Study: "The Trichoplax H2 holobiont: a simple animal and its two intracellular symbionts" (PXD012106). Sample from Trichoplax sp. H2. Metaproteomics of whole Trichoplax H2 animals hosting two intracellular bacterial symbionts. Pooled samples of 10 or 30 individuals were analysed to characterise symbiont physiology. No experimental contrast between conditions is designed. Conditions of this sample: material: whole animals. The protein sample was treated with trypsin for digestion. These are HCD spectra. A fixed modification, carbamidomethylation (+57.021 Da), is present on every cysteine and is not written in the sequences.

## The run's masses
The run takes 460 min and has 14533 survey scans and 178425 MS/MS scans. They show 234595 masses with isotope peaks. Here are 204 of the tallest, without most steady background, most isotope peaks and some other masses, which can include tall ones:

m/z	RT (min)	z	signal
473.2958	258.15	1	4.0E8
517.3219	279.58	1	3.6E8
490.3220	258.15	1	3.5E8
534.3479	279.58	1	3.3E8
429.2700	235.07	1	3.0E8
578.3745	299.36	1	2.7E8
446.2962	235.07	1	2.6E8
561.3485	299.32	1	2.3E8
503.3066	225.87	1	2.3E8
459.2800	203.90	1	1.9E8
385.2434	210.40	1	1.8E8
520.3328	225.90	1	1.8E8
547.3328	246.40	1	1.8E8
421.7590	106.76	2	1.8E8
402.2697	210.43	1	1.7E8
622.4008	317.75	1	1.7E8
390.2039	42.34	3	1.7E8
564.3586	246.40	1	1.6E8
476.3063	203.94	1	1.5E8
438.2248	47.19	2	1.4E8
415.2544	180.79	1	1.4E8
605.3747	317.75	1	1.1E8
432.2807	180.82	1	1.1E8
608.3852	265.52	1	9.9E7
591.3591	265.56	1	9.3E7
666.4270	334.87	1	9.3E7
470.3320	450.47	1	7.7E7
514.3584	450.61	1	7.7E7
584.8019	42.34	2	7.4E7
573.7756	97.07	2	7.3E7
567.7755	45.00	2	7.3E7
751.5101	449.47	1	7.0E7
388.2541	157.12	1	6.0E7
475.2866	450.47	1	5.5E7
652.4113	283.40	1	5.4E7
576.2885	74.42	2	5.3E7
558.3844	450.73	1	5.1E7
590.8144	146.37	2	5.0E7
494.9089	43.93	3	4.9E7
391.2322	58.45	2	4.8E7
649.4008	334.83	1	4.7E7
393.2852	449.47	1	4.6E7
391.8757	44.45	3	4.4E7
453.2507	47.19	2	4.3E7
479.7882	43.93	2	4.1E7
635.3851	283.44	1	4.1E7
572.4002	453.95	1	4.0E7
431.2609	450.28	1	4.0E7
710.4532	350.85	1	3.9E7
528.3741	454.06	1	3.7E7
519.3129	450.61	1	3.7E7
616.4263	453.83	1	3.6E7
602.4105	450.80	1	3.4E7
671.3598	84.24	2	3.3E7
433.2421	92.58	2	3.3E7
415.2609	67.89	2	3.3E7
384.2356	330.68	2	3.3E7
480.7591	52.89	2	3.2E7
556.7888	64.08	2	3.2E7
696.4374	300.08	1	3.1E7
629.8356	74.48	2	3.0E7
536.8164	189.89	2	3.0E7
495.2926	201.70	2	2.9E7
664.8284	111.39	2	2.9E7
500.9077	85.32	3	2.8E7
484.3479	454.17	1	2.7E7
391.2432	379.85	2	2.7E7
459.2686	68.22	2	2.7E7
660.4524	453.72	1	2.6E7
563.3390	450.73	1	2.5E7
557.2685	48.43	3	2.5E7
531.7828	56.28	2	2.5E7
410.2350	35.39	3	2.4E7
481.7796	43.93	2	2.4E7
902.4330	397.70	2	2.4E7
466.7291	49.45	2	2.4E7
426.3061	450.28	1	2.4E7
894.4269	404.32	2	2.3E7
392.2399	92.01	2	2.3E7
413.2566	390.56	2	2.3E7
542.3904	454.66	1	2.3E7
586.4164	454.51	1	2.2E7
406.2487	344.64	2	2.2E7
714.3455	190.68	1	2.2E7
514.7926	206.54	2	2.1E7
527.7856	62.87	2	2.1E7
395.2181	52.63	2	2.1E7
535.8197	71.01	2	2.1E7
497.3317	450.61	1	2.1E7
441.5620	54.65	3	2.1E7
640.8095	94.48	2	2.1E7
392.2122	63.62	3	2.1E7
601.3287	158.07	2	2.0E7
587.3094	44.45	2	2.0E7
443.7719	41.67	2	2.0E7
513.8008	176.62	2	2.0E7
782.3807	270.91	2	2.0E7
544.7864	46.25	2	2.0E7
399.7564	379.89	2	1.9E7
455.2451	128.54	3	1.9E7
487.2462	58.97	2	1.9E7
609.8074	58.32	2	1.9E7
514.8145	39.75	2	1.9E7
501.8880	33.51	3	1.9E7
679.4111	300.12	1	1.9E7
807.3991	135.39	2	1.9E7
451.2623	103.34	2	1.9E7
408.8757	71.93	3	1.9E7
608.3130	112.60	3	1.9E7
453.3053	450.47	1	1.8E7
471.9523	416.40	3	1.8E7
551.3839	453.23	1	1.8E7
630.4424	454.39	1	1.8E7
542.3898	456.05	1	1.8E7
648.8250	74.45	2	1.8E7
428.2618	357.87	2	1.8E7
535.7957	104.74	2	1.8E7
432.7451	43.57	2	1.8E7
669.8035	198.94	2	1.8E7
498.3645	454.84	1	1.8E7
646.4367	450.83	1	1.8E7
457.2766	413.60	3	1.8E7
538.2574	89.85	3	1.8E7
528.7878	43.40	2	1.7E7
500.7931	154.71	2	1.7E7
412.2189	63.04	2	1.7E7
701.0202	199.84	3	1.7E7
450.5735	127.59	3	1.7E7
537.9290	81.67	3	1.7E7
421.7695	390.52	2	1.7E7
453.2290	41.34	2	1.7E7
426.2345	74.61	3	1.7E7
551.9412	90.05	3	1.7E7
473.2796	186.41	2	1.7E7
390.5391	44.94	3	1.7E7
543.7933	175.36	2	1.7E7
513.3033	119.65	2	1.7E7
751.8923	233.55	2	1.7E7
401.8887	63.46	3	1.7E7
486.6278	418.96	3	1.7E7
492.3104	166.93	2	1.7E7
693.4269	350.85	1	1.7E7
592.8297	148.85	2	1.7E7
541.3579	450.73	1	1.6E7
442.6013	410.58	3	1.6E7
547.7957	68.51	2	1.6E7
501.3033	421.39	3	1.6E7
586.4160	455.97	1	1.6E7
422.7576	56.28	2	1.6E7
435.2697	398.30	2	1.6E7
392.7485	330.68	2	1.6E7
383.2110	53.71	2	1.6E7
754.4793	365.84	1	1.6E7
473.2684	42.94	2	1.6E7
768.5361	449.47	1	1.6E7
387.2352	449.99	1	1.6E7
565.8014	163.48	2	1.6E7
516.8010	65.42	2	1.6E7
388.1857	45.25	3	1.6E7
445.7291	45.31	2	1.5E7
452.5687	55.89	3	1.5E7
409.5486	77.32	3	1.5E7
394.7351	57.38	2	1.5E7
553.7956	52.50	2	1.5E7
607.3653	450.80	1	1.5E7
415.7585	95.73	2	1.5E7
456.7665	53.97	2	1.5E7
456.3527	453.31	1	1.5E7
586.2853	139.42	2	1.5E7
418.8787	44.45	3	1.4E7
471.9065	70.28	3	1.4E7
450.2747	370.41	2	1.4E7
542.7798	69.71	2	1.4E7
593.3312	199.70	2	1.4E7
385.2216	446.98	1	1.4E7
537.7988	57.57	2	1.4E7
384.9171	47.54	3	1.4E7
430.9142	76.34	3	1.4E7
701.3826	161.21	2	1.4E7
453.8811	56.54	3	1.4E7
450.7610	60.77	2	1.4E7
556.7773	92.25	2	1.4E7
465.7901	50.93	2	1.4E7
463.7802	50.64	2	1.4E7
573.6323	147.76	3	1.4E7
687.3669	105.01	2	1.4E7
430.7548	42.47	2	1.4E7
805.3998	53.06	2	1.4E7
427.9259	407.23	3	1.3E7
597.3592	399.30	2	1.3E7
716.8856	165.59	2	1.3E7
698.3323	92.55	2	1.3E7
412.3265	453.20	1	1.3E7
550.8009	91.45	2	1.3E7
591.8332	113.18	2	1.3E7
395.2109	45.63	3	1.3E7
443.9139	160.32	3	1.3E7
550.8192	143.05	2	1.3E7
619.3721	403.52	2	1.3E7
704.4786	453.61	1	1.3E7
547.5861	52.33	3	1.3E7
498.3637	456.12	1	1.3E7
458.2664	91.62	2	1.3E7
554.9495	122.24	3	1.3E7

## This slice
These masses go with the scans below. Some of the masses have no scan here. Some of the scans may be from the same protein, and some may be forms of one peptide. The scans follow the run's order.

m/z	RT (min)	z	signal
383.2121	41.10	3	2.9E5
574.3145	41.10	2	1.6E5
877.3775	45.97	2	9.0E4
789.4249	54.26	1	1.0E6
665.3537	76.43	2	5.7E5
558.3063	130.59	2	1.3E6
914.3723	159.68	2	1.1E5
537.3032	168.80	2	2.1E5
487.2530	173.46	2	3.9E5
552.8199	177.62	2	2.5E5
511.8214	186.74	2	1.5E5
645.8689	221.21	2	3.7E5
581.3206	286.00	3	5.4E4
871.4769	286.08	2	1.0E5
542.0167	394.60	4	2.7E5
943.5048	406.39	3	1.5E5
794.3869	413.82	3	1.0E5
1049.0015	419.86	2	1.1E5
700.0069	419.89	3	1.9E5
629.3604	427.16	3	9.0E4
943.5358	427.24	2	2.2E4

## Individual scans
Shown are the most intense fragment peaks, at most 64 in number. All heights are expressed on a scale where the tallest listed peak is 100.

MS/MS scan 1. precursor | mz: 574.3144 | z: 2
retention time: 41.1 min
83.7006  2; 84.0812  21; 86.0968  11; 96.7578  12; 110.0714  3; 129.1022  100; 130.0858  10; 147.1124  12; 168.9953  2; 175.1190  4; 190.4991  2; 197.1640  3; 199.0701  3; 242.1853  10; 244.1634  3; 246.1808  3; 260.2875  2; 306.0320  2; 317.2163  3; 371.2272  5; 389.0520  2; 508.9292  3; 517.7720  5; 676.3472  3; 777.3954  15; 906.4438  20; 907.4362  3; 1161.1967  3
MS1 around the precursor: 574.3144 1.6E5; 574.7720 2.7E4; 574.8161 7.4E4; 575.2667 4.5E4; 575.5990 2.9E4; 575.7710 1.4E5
Fragment matches:
| m/z | ion |
|---|---|
| 84.08 | imm K-NH3 |
| 86.10 | imm L/I |
| 129.10 | y1-H2O |
| 130.09 | y1-NH3 |
| 147.11 | y1 |
| 242.19 | b2 |
| 246.18 | y2 |
| 317.22 | y3 |
| 371.23 | b3 |
| 517.77 | y9²⁺ |
| 676.35 | y6 |
| 777.40 | y7 |
| 906.44 | y8 |
Call: LKETEETAVK
Confidence: firm, 99%
From: Uncharacterized protein (TRIADDRAFT_60224, B3S7M6, Trichoplax adhaerens)

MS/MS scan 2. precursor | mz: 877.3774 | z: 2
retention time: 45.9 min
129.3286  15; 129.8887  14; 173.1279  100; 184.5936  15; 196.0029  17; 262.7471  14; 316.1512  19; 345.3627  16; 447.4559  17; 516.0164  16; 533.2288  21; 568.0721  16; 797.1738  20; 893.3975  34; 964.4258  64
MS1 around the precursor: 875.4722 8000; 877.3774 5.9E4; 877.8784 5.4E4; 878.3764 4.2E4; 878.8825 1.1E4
Fragment matches:
| m/z | ion |
|---|---|
| 173.13 | a2 |
| 316.15 | b3 |
| 533.23 | y4 |
| 893.40 | y8 |
| 964.43 | y9 |
Call: TVDSNSGEASSSVNEDR
Confidence: good, 90%
From: Death domain-containing protein (TRIADDRAFT_59586, B3S5E3, Trichoplax adhaerens)

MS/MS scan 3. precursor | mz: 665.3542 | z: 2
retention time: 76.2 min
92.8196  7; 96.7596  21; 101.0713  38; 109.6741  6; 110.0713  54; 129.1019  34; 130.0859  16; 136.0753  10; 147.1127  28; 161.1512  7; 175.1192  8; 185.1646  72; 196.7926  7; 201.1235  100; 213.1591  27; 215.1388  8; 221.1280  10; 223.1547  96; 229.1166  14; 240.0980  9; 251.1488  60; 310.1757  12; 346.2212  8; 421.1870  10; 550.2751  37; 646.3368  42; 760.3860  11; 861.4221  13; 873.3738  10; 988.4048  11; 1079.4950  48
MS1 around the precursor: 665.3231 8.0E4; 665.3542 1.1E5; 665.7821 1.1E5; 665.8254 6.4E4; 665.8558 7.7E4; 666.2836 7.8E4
Fragment matches:
| m/z | ion |
|---|---|
| 101.07 | imm Q |
| 129.10 | y1-H2O |
| 130.09 | y1-NH3 |
| 147.11 | y1 |
| 185.16 | a2 |
| 213.16 | b2 |
| 550.28 | y10-H2O²⁺ |
| 646.34 | y6 |
| 760.39 | y7 |
| 861.42 | y8 |
Call: IVQQTNPIDSSK
Confidence: good, 90%
From: Death domain-containing protein (TRIADDRAFT_59586, B3S5E3, Trichoplax adhaerens)

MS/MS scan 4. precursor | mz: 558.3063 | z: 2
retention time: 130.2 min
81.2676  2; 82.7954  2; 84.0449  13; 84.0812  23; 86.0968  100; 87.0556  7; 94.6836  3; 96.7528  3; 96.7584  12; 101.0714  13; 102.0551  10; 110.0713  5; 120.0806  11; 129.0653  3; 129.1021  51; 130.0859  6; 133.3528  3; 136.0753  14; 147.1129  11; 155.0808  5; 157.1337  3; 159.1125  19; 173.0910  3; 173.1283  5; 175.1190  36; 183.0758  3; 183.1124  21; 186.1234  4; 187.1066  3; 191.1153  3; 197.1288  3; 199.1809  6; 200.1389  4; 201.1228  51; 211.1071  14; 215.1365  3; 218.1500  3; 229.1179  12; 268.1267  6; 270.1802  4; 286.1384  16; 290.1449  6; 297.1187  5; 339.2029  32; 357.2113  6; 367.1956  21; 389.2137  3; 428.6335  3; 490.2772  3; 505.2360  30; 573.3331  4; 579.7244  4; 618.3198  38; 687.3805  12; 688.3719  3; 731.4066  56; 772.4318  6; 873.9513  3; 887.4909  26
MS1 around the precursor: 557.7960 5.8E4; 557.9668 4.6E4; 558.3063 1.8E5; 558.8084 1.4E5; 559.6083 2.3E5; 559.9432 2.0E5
Fragment matches:
| m/z | ion |
|---|---|
| 84.04 | imm E-H2O |
| 86.10 | imm L/I |
| 101.07 | imm Q |
| 102.06 | a1 |
| 175.12 | y1 |
| 201.12 | a2 |
| 211.11 | b2-H2O |
| 229.12 | b2 |
| 268.13 | b3-H2O |
| 270.18 | internal GVL |
| 286.14 | b3 |
| 290.14 | y2 |
| 367.20 | b4-H2O |
| 505.24 | y4 |
| 618.32 | y5 |
| 731.41 | y6 |
| 887.49 | y8 |
Call: EVGVLISQDR
Confidence: firm, 99%
From: dihydroneopterin aldolase (TRIADDRAFT_52657, B3RJK2, Trichoplax adhaerens)

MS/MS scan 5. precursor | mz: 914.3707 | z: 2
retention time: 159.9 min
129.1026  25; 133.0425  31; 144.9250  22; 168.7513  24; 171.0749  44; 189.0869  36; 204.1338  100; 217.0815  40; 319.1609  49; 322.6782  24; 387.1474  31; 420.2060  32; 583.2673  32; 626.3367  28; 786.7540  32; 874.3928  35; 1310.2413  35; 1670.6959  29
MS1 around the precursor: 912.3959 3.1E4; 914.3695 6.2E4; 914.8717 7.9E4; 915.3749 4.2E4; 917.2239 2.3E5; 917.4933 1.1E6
Fragment matches:
| m/z | ion |
|---|---|
| 129.10 | y1-H2O |
| 133.04 | imm C(cam) |
| 189.09 | a2 |
| 204.13 | y2 |
| 217.08 | b2 |
| 319.16 | y3 |
| 420.21 | y4 |
| 583.27 | y5 |
| 874.39 | y7 |
Call: SECTFEEAYQYTN[Deamidated]GK
Confidence: good, 90%
From: Malic enzyme (TRIADDRAFT_50795, B3S6Z9, Trichoplax adhaerens)

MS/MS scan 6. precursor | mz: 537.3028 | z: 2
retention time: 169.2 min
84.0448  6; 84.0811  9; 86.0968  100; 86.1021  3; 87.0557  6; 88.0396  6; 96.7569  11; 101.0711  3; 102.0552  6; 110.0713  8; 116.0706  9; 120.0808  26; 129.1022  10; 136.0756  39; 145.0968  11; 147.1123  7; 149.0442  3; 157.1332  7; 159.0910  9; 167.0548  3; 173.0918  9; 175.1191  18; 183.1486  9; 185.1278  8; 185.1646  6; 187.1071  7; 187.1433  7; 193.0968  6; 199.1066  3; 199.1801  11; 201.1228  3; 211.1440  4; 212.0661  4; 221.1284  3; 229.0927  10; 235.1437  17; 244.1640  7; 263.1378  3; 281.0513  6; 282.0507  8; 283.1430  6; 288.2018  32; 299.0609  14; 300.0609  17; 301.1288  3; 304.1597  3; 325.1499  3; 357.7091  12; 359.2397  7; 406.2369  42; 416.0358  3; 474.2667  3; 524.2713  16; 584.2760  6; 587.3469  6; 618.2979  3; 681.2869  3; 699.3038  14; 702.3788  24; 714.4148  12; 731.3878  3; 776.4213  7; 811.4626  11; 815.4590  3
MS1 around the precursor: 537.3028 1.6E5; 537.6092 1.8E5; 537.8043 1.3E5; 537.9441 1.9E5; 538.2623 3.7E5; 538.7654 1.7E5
Fragment matches:
| m/z | ion |
|---|---|
| 86.10 | imm L/I |
| 88.04 | imm D |
| 136.08 | imm Y |
| 175.12 | y1 |
| 183.15 | internal PL-CO |
| 211.14 | internal PL |
| 235.14 | a2 |
| 263.14 | b2 |
| 288.20 | y2 |
| 357.71 | y6²⁺ |
| 406.24 | y7²⁺ |
| 524.27 | internal PPLTD |
| 714.41 | y6 |
| 811.46 | y7 |
Call: VYPPLTDIR
Confidence: good, 95%
From: Malic enzyme (TRIADDRAFT_50795, B3S6Z9, Trichoplax adhaerens)
Likely co-fragmented peptide: SREPNDPIDIDLAR, 3+, precursor 537.61. Ions: y3 359.24, y4 474.27, b5 584.28, y5 587.35, b6 699.30, y6 702.38, y7 815.46

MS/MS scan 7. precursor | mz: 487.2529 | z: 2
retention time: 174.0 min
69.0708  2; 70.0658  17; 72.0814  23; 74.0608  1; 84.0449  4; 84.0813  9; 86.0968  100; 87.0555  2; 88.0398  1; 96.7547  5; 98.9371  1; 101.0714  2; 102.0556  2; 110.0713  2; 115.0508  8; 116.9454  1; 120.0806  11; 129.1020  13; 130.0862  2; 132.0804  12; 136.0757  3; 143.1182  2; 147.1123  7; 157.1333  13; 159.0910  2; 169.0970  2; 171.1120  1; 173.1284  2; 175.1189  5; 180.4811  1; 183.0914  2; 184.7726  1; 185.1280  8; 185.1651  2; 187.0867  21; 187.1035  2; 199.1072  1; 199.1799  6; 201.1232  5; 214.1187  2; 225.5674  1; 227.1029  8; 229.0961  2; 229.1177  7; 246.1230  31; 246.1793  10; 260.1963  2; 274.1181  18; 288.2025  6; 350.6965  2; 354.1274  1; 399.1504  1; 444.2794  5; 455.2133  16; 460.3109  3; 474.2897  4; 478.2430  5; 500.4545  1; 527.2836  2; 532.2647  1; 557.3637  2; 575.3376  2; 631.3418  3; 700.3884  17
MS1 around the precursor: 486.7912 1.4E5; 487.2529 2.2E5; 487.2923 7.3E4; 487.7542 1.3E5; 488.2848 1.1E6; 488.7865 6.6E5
Fragment matches:
| m/z | ion |
|---|---|
| 70.07 | imm P |
| 72.08 | imm V |
| 84.04 | imm E-H2O |
| 84.08 | imm K-NH3 |
| 86.10 | imm L/I |
| 88.04 | imm D |
| 102.06 | imm E |
| 129.10 | y1-H2O |
| 130.09 | y1-NH3 |
| 147.11 | y1 |
| 159.09 | imm W |
| 199.11 | internal PE-CO |
| 201.12 | internal ID-CO |
| 227.10 | internal PE |
| 229.12 | internal ID |
| 246.12 | a2 |
| 246.18 | y2 |
| 274.12 | b2 |
| 350.70 | y6²⁺ |
| 455.21 | internal PEID |
| 474.29 | y4 |
| 478.24 | p-H2O²⁺ |
| 700.39 | y6 |
Call: SWPEIDVK
Confidence: good, 90%
From: Malic enzyme (TRIADDRAFT_50795, B3S6Z9, Trichoplax adhaerens)

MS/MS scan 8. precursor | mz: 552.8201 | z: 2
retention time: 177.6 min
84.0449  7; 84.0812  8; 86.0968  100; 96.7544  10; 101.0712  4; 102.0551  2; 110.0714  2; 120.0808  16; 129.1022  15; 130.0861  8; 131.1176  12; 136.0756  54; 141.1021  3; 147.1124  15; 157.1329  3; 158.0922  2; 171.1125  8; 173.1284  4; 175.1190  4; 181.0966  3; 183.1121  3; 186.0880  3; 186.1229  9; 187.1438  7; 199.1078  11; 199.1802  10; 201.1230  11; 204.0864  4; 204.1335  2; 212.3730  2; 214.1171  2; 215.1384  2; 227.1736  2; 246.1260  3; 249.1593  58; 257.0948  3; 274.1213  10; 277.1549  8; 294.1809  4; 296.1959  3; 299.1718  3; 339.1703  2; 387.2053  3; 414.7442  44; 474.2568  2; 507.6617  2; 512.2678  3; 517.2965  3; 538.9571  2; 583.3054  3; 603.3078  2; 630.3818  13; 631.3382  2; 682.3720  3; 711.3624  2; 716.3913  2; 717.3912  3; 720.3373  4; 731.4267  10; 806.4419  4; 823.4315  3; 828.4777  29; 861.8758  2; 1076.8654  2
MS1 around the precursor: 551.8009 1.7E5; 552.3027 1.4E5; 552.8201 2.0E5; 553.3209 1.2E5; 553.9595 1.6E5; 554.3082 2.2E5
Fragment matches:
| m/z | ion |
|---|---|
| 84.04 | imm E-H2O |
| 84.08 | imm K-NH3 |
| 86.10 | imm L/I |
| 102.06 | imm E |
| 129.10 | y1-H2O |
| 130.09 | y1-NH3 |
| 136.08 | imm Y |
| 147.11 | y1 |
| 171.11 | internal AV |
| 181.10 | internal PT-H2O |
| 187.14 | internal TL-CO |
| 199.11 | internal PT |
| 215.14 | internal TL |
| 249.16 | a2 |
| 277.15 | b2 |
| 414.74 | y8²⁺ |
| 512.27 | internal PTLAE |
| 517.30 | y5 |
| 583.31 | internal PTLAEA |
| 630.38 | y6 |
| 731.43 | y7 |
| 828.48 | y8 |
Call: YIPTLAEAVK
Confidence: good, 95%
From: Malic enzyme (TRIADDRAFT_50795, B3S6Z9, Trichoplax adhaerens)

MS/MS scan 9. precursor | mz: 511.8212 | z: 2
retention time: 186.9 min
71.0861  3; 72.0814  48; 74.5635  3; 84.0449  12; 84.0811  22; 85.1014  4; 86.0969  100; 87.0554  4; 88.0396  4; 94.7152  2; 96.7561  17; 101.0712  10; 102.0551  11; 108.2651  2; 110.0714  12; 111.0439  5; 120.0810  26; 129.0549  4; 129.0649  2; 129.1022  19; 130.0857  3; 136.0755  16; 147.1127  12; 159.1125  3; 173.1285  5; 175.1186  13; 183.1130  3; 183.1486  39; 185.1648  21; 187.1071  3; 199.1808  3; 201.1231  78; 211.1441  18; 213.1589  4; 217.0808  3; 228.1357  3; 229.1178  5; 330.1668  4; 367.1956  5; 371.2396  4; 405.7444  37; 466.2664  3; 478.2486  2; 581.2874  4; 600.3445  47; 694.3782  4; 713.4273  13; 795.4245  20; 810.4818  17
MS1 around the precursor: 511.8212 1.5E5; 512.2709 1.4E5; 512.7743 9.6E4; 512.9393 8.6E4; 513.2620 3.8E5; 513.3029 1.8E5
Fragment matches:
| m/z | ion |
|---|---|
| 72.08 | imm V |
| 86.10 | imm L/I |
| 175.12 | y1 |
| 183.15 | internal LP-CO |
| 185.16 | a2 |
| 211.14 | internal LP |
| 213.16 | b2 |
| 228.14 | internal LGG |
| 405.74 | y8²⁺ |
| 600.34 | y6 |
| 713.43 | y7 |
| 810.48 | y8 |
Call: VLPLGGITPR
Confidence: good, 90%
From: NOA1/YqeH-like C-terminal domain-containing protein (TRIADDRAFT_60700, B3S951, Trichoplax adhaerens)

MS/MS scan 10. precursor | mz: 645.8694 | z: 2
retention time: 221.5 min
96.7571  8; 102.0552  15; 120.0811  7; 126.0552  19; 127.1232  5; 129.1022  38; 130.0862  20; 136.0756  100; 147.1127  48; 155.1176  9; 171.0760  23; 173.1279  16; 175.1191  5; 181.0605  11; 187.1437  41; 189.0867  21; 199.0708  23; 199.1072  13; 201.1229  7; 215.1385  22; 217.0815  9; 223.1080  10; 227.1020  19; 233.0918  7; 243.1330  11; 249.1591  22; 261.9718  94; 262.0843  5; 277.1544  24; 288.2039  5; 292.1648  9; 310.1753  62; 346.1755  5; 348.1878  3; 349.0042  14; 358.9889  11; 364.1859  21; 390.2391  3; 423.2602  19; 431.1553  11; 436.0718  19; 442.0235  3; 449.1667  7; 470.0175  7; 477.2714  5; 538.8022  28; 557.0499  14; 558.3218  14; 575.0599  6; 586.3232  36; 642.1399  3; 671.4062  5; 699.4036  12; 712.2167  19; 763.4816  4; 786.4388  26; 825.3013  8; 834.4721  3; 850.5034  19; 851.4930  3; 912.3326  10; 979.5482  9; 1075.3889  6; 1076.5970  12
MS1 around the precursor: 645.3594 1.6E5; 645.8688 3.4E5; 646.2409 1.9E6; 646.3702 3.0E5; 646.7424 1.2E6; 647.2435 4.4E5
Fragment matches:
| m/z | ion |
|---|---|
| 102.06 | imm E |
| 120.08 | imm F |
| 129.10 | y1-H2O |
| 130.09 | y1-NH3 |
| 147.11 | y1 |
| 187.14 | a2 |
| 201.12 | y2-NH3 |
| 215.14 | b2 |
| 538.80 | y10²⁺ |
| 850.50 | y8 |
| 979.55 | y9 |
| 1076.60 | y10 |
Call: TIPESTFLIAAK
Confidence: good, 90%
From: Malic enzyme (TRIADDRAFT_50795, B3S6Z9, Trichoplax adhaerens)
Likely co-fragmented peptide: ELVNYLPLSNK, 2+, precursor 645.36. Ions: b2 243.13, y3 348.19, y5 558.32, y6 671.41, y7 834.47

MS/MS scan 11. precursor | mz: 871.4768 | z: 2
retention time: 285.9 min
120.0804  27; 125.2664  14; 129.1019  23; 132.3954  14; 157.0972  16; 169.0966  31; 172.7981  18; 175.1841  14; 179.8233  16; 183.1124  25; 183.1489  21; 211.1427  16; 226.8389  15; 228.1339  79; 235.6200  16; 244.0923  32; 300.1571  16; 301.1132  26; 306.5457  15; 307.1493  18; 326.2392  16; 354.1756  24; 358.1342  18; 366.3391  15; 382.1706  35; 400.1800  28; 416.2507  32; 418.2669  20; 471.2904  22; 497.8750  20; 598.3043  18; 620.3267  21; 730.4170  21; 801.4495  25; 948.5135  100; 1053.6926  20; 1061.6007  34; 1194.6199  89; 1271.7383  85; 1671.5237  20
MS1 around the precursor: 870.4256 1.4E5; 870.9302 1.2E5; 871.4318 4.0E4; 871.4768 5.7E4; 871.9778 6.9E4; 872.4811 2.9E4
Fragment matches:
| m/z | ion |
|---|---|
| 120.08 | imm F |
| 129.10 | y1-H2O |
| 228.13 | b2 |
| 358.13 | internal NEN |
| 400.18 | internal SNPT |
| 416.25 | y4 |
| 730.42 | y7 |
| 801.45 | y8 |
| 948.51 | y9 |
| 1061.60 | y10 |
| 1271.74 | y12 |
Call: INENPIIFALSNPTAK
Confidence: good, 90%
From: Malic enzyme (TRIADDRAFT_50795, B3S6Z9, Trichoplax adhaerens)

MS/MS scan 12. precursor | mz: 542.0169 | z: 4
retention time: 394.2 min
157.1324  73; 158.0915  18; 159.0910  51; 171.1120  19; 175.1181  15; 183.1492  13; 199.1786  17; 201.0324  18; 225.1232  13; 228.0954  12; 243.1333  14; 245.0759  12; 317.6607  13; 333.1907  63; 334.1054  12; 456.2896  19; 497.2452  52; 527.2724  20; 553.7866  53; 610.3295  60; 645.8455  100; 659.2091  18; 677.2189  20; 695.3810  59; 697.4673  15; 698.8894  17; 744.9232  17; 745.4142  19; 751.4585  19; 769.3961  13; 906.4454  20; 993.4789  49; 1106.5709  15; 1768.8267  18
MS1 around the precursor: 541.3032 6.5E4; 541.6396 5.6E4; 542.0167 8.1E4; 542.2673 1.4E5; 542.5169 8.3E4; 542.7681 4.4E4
Fragment matches:
| m/z | ion |
|---|---|
| 159.09 | imm W |
| 171.11 | internal VA |
| 225.12 | internal EL-H2O |
| 243.13 | internal EL |
| 245.08 | internal DE |
| 333.19 | y2 |
| 497.25 | y8²⁺ |
| 527.27 | y4 |
| 553.79 | y9²⁺ |
| 610.33 | y10²⁺ |
| 645.85 | y11²⁺ |
| 659.21 | b6-H2O |
| 677.22 | b6 |
| 695.38 | y12²⁺ |
| 744.92 | y13²⁺ |
| 769.40 | y6 |
| 906.45 | y7 |
| 993.48 | y8 |
| 1106.57 | y9 |
Call: GCTNDEVVAILSHELGHWK
Confidence: firm, 99%
From: CAAX prenyl protease (TRIADDRAFT_25296, B3RWE5, Trichoplax adhaerens)

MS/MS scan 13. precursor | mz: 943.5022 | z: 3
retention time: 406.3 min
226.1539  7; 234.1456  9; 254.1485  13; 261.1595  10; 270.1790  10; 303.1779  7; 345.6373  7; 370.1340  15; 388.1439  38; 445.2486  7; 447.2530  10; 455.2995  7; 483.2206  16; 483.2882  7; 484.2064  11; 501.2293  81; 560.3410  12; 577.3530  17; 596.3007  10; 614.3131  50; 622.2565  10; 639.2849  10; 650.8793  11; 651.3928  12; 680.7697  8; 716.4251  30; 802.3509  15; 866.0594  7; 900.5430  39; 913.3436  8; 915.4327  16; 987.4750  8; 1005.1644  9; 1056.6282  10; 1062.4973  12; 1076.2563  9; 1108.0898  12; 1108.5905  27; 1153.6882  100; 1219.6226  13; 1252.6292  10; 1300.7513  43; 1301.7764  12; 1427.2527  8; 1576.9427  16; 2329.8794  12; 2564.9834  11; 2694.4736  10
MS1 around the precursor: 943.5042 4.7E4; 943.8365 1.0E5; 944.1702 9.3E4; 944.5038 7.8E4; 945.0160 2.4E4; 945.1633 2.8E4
Fragment matches:
| m/z | ion |
|---|---|
| 234.15 | y2 |
| 254.15 | internal PGV |
| 261.16 | internal IF |
| 270.18 | internal LGV |
| 370.13 | b4-H2O |
| 388.14 | b4 |
| 447.25 | y5 |
| 483.22 | b5-H2O |
| 484.21 | b5-NH3 |
| 501.23 | b5 |
| 560.34 | y6 |
| 577.35 | y13²⁺ |
| 596.30 | b6-H2O |
| 614.31 | b6 |
| 650.88 | y14²⁺ |
| 716.43 | y8 |
| 900.54 | y10 |
| 1056.63 | y12 |
| 1108.09 | y23²⁺ |
| 1108.59 | y23²⁺ iso1 |
| 1153.69 | y13 |
| 1300.75 | y14 |
Call: DGSQIIPGQGNNAYIFPGVALGVIAAASK
Confidence: good, 90%
From: Malic enzyme (TRIADDRAFT_50795, B3S6Z9, Trichoplax adhaerens)

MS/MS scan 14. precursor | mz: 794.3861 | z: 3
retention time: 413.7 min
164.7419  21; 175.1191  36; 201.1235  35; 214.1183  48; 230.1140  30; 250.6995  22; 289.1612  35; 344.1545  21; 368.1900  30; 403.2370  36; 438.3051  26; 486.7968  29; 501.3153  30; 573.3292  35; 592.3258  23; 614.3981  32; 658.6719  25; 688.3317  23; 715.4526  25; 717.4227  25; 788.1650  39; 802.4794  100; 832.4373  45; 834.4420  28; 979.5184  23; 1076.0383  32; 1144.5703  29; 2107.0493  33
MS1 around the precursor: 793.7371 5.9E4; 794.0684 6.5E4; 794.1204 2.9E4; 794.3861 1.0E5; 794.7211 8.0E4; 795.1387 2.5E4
Fragment matches:
| m/z | ion |
|---|---|
| 175.12 | y1 |
| 403.24 | y3 |
| 573.33 | y5 |
| 832.44 | y7 |
| 979.52 | y8 |
| 1144.57 | b10 |
Call: ERGPAYDELIEEFMQAVVER
Confidence: good, 90%
From: Malic enzyme (TRIADDRAFT_50795, B3S6Z9, Trichoplax adhaerens)

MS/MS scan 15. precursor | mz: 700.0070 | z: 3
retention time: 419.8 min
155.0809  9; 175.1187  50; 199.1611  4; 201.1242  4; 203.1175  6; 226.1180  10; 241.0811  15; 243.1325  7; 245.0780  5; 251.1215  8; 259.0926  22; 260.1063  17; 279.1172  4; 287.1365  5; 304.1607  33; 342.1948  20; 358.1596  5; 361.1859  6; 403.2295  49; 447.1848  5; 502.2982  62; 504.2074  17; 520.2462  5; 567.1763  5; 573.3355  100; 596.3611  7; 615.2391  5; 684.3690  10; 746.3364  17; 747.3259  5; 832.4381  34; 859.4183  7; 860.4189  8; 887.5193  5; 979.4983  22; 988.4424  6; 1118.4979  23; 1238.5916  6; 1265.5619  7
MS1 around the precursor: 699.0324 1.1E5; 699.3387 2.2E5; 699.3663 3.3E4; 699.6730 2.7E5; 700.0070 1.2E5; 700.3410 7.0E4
Fragment matches:
| m/z | ion |
|---|---|
| 155.08 | b2 |
| 175.12 | y1 |
| 226.12 | b3 |
| 241.08 | internal EE-H2O |
| 243.13 | internal EL |
| 245.08 | internal DE |
| 251.12 | internal FM-CO |
| 259.09 | internal EE |
| 260.11 | internal MQ |
| 279.12 | internal FM |
| 287.14 | y2-NH3 |
| 304.16 | y2 |
| 342.19 | y6-H2O²⁺ |
| 358.16 | internal DEL |
| 403.23 | y3 |
| 447.18 | internal PAYD |
| 502.30 | y4 |
| 504.21 | b5 |
| 573.34 | y5 |
| 615.24 | b6-H2O |
| 684.37 | y6-NH3 |
| 746.34 | b7 |
| 832.44 | y7 |
| 859.42 | b8 |
| 860.42 | b8 iso1 |
| 979.50 | y8 |
Call: GPAYDELIEEFMQAVVER as its M+2 isotope
Confidence: firm, 99%
From: Malic enzyme (TRIADDRAFT_50795, B3S6Z9, Trichoplax adhaerens)

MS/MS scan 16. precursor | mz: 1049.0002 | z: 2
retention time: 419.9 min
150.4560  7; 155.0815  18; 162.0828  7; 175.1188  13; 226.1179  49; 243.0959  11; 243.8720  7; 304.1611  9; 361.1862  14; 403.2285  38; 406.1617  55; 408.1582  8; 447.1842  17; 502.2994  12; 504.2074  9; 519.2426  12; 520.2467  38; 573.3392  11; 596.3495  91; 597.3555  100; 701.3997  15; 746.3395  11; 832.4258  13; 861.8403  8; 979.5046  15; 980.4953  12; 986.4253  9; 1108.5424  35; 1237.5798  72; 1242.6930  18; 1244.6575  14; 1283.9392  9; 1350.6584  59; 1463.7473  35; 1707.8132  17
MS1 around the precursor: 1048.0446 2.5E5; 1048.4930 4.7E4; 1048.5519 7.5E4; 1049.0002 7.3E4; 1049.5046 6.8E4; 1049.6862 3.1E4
Fragment matches:
| m/z | ion |
|---|---|
| 155.08 | b2 |
| 175.12 | y1 |
| 226.12 | b3 |
| 304.16 | y2 |
| 403.23 | y3 |
| 406.16 | internal EEF |
| 408.16 | internal EFM |
| 447.18 | internal PAYD |
| 502.30 | y4 |
| 504.21 | b5 |
| 519.24 | internal IEEF |
| 520.25 | internal IEEF iso1 |
| 573.34 | y5 |
| 701.40 | y6 |
| 746.34 | b7 |
| 832.43 | y7 |
| 979.50 | y8 |
| 1108.54 | y9 |
| 1237.58 | y10 |
| 1350.66 | y11 |
| 1463.75 | y12 |
| 1707.81 | y14 |
Call: GPAYDELIEEFMQAVVER as its M+1 isotope
Confidence: firm, 99%
From: Malic enzyme (TRIADDRAFT_50795, B3S6Z9, Trichoplax adhaerens)

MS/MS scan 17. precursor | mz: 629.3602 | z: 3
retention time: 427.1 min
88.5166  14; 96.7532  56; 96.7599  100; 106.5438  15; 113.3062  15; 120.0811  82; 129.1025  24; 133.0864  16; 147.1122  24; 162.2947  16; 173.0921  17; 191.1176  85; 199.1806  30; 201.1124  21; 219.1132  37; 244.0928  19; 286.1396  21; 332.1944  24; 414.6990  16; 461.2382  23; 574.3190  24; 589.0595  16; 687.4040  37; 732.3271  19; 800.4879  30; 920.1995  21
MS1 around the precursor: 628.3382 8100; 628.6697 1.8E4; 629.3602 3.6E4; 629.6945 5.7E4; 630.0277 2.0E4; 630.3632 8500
Fragment matches:
| m/z | ion |
|---|---|
| 120.08 | imm F |
| 129.10 | y1-H2O |
| 147.11 | y1 |
| 191.12 | a2 |
| 219.11 | b2 |
| 244.09 | internal GEG |
| 286.14 | internal LGD |
| 332.19 | b3 |
| 461.24 | y4 |
| 574.32 | y5 |
| 687.40 | y6 |
| 800.49 | y7 |
Call: AFLGDLIGEGLLLLEGQK
Confidence: good, 90%
From: Cytochrome P450 (TRIADDRAFT_59488, B3S5V5, Trichoplax adhaerens)

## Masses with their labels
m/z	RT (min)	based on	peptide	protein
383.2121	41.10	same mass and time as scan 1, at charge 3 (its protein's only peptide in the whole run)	LKETEETAVK	Uncharacterized protein (B3S7M6) (rests on one peptide)
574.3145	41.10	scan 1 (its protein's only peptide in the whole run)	LKETEETAVK	Uncharacterized protein (B3S7M6) (rests on one peptide)
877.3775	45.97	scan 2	TVDSNSGEASSSVNEDR	Death domain-containing protein (B3S5E3)
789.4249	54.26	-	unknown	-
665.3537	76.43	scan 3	IVQQTNPIDSSK	Death domain-containing protein (B3S5E3)
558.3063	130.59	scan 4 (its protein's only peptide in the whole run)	EVGVLISQDR	dihydroneopterin aldolase (B3RJK2) (rests on one peptide)
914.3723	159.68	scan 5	SECTFEEAYQYTN[Deamidated]GK	Malic enzyme (B3S6Z9)
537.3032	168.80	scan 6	VYPPLTDIR	Malic enzyme (B3S6Z9)
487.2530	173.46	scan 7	SWPEIDVK	Malic enzyme (B3S6Z9)
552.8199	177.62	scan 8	YIPTLAEAVK	Malic enzyme (B3S6Z9)
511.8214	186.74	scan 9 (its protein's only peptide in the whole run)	VLPLGGITPR	NOA1/YqeH-like C-terminal domain-containing protein (B3S951) (rests on one peptide)
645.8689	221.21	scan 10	TIPESTFLIAAK	Malic enzyme (B3S6Z9)
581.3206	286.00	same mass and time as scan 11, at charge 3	INENPIIFALSNPTAK	Malic enzyme (B3S6Z9)
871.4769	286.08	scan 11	INENPIIFALSNPTAK	Malic enzyme (B3S6Z9)
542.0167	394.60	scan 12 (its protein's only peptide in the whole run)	GCTNDEVVAILSHELGHWK	CAAX prenyl protease (B3RWE5) (rests on one peptide)
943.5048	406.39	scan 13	DGSQIIPGQGNNAYIFPGVALGVIAAASK	Malic enzyme (B3S6Z9)
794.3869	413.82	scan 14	ERGPAYDELIEEFMQAVVER	Malic enzyme (B3S6Z9)
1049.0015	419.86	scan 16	GPAYDELIEEFMQAVVER as its M+1 isotope	Malic enzyme (B3S6Z9)
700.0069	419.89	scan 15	GPAYDELIEEFMQAVVER as its M+2 isotope	Malic enzyme (B3S6Z9)
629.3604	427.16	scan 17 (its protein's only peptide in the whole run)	AFLGDLIGEGLLLLEGQK	Cytochrome P450 (B3S5V5) (rests on one peptide)
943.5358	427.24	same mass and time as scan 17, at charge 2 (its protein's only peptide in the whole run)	AFLGDLIGEGLLLLEGQK	Cytochrome P450 (B3S5V5) (rests on one peptide)

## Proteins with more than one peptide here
- Scans 2 and 3: 2 peptides of Death domain-containing protein (TRIADDRAFT_59586, B3S5E3, Trichoplax adhaerens). These scans cover residues 101-117 and 128-139 of its 230 residues.
- Scans 5, 6, 7, 8, 10, 11, 13, 14, 15 and 16: 9 peptides of Malic enzyme (TRIADDRAFT_50795, B3S6Z9, Trichoplax adhaerens). These scans cover residues 100-107, 177-196, 323-332, 360-390, 406-446 and 462-470 of its 525 residues.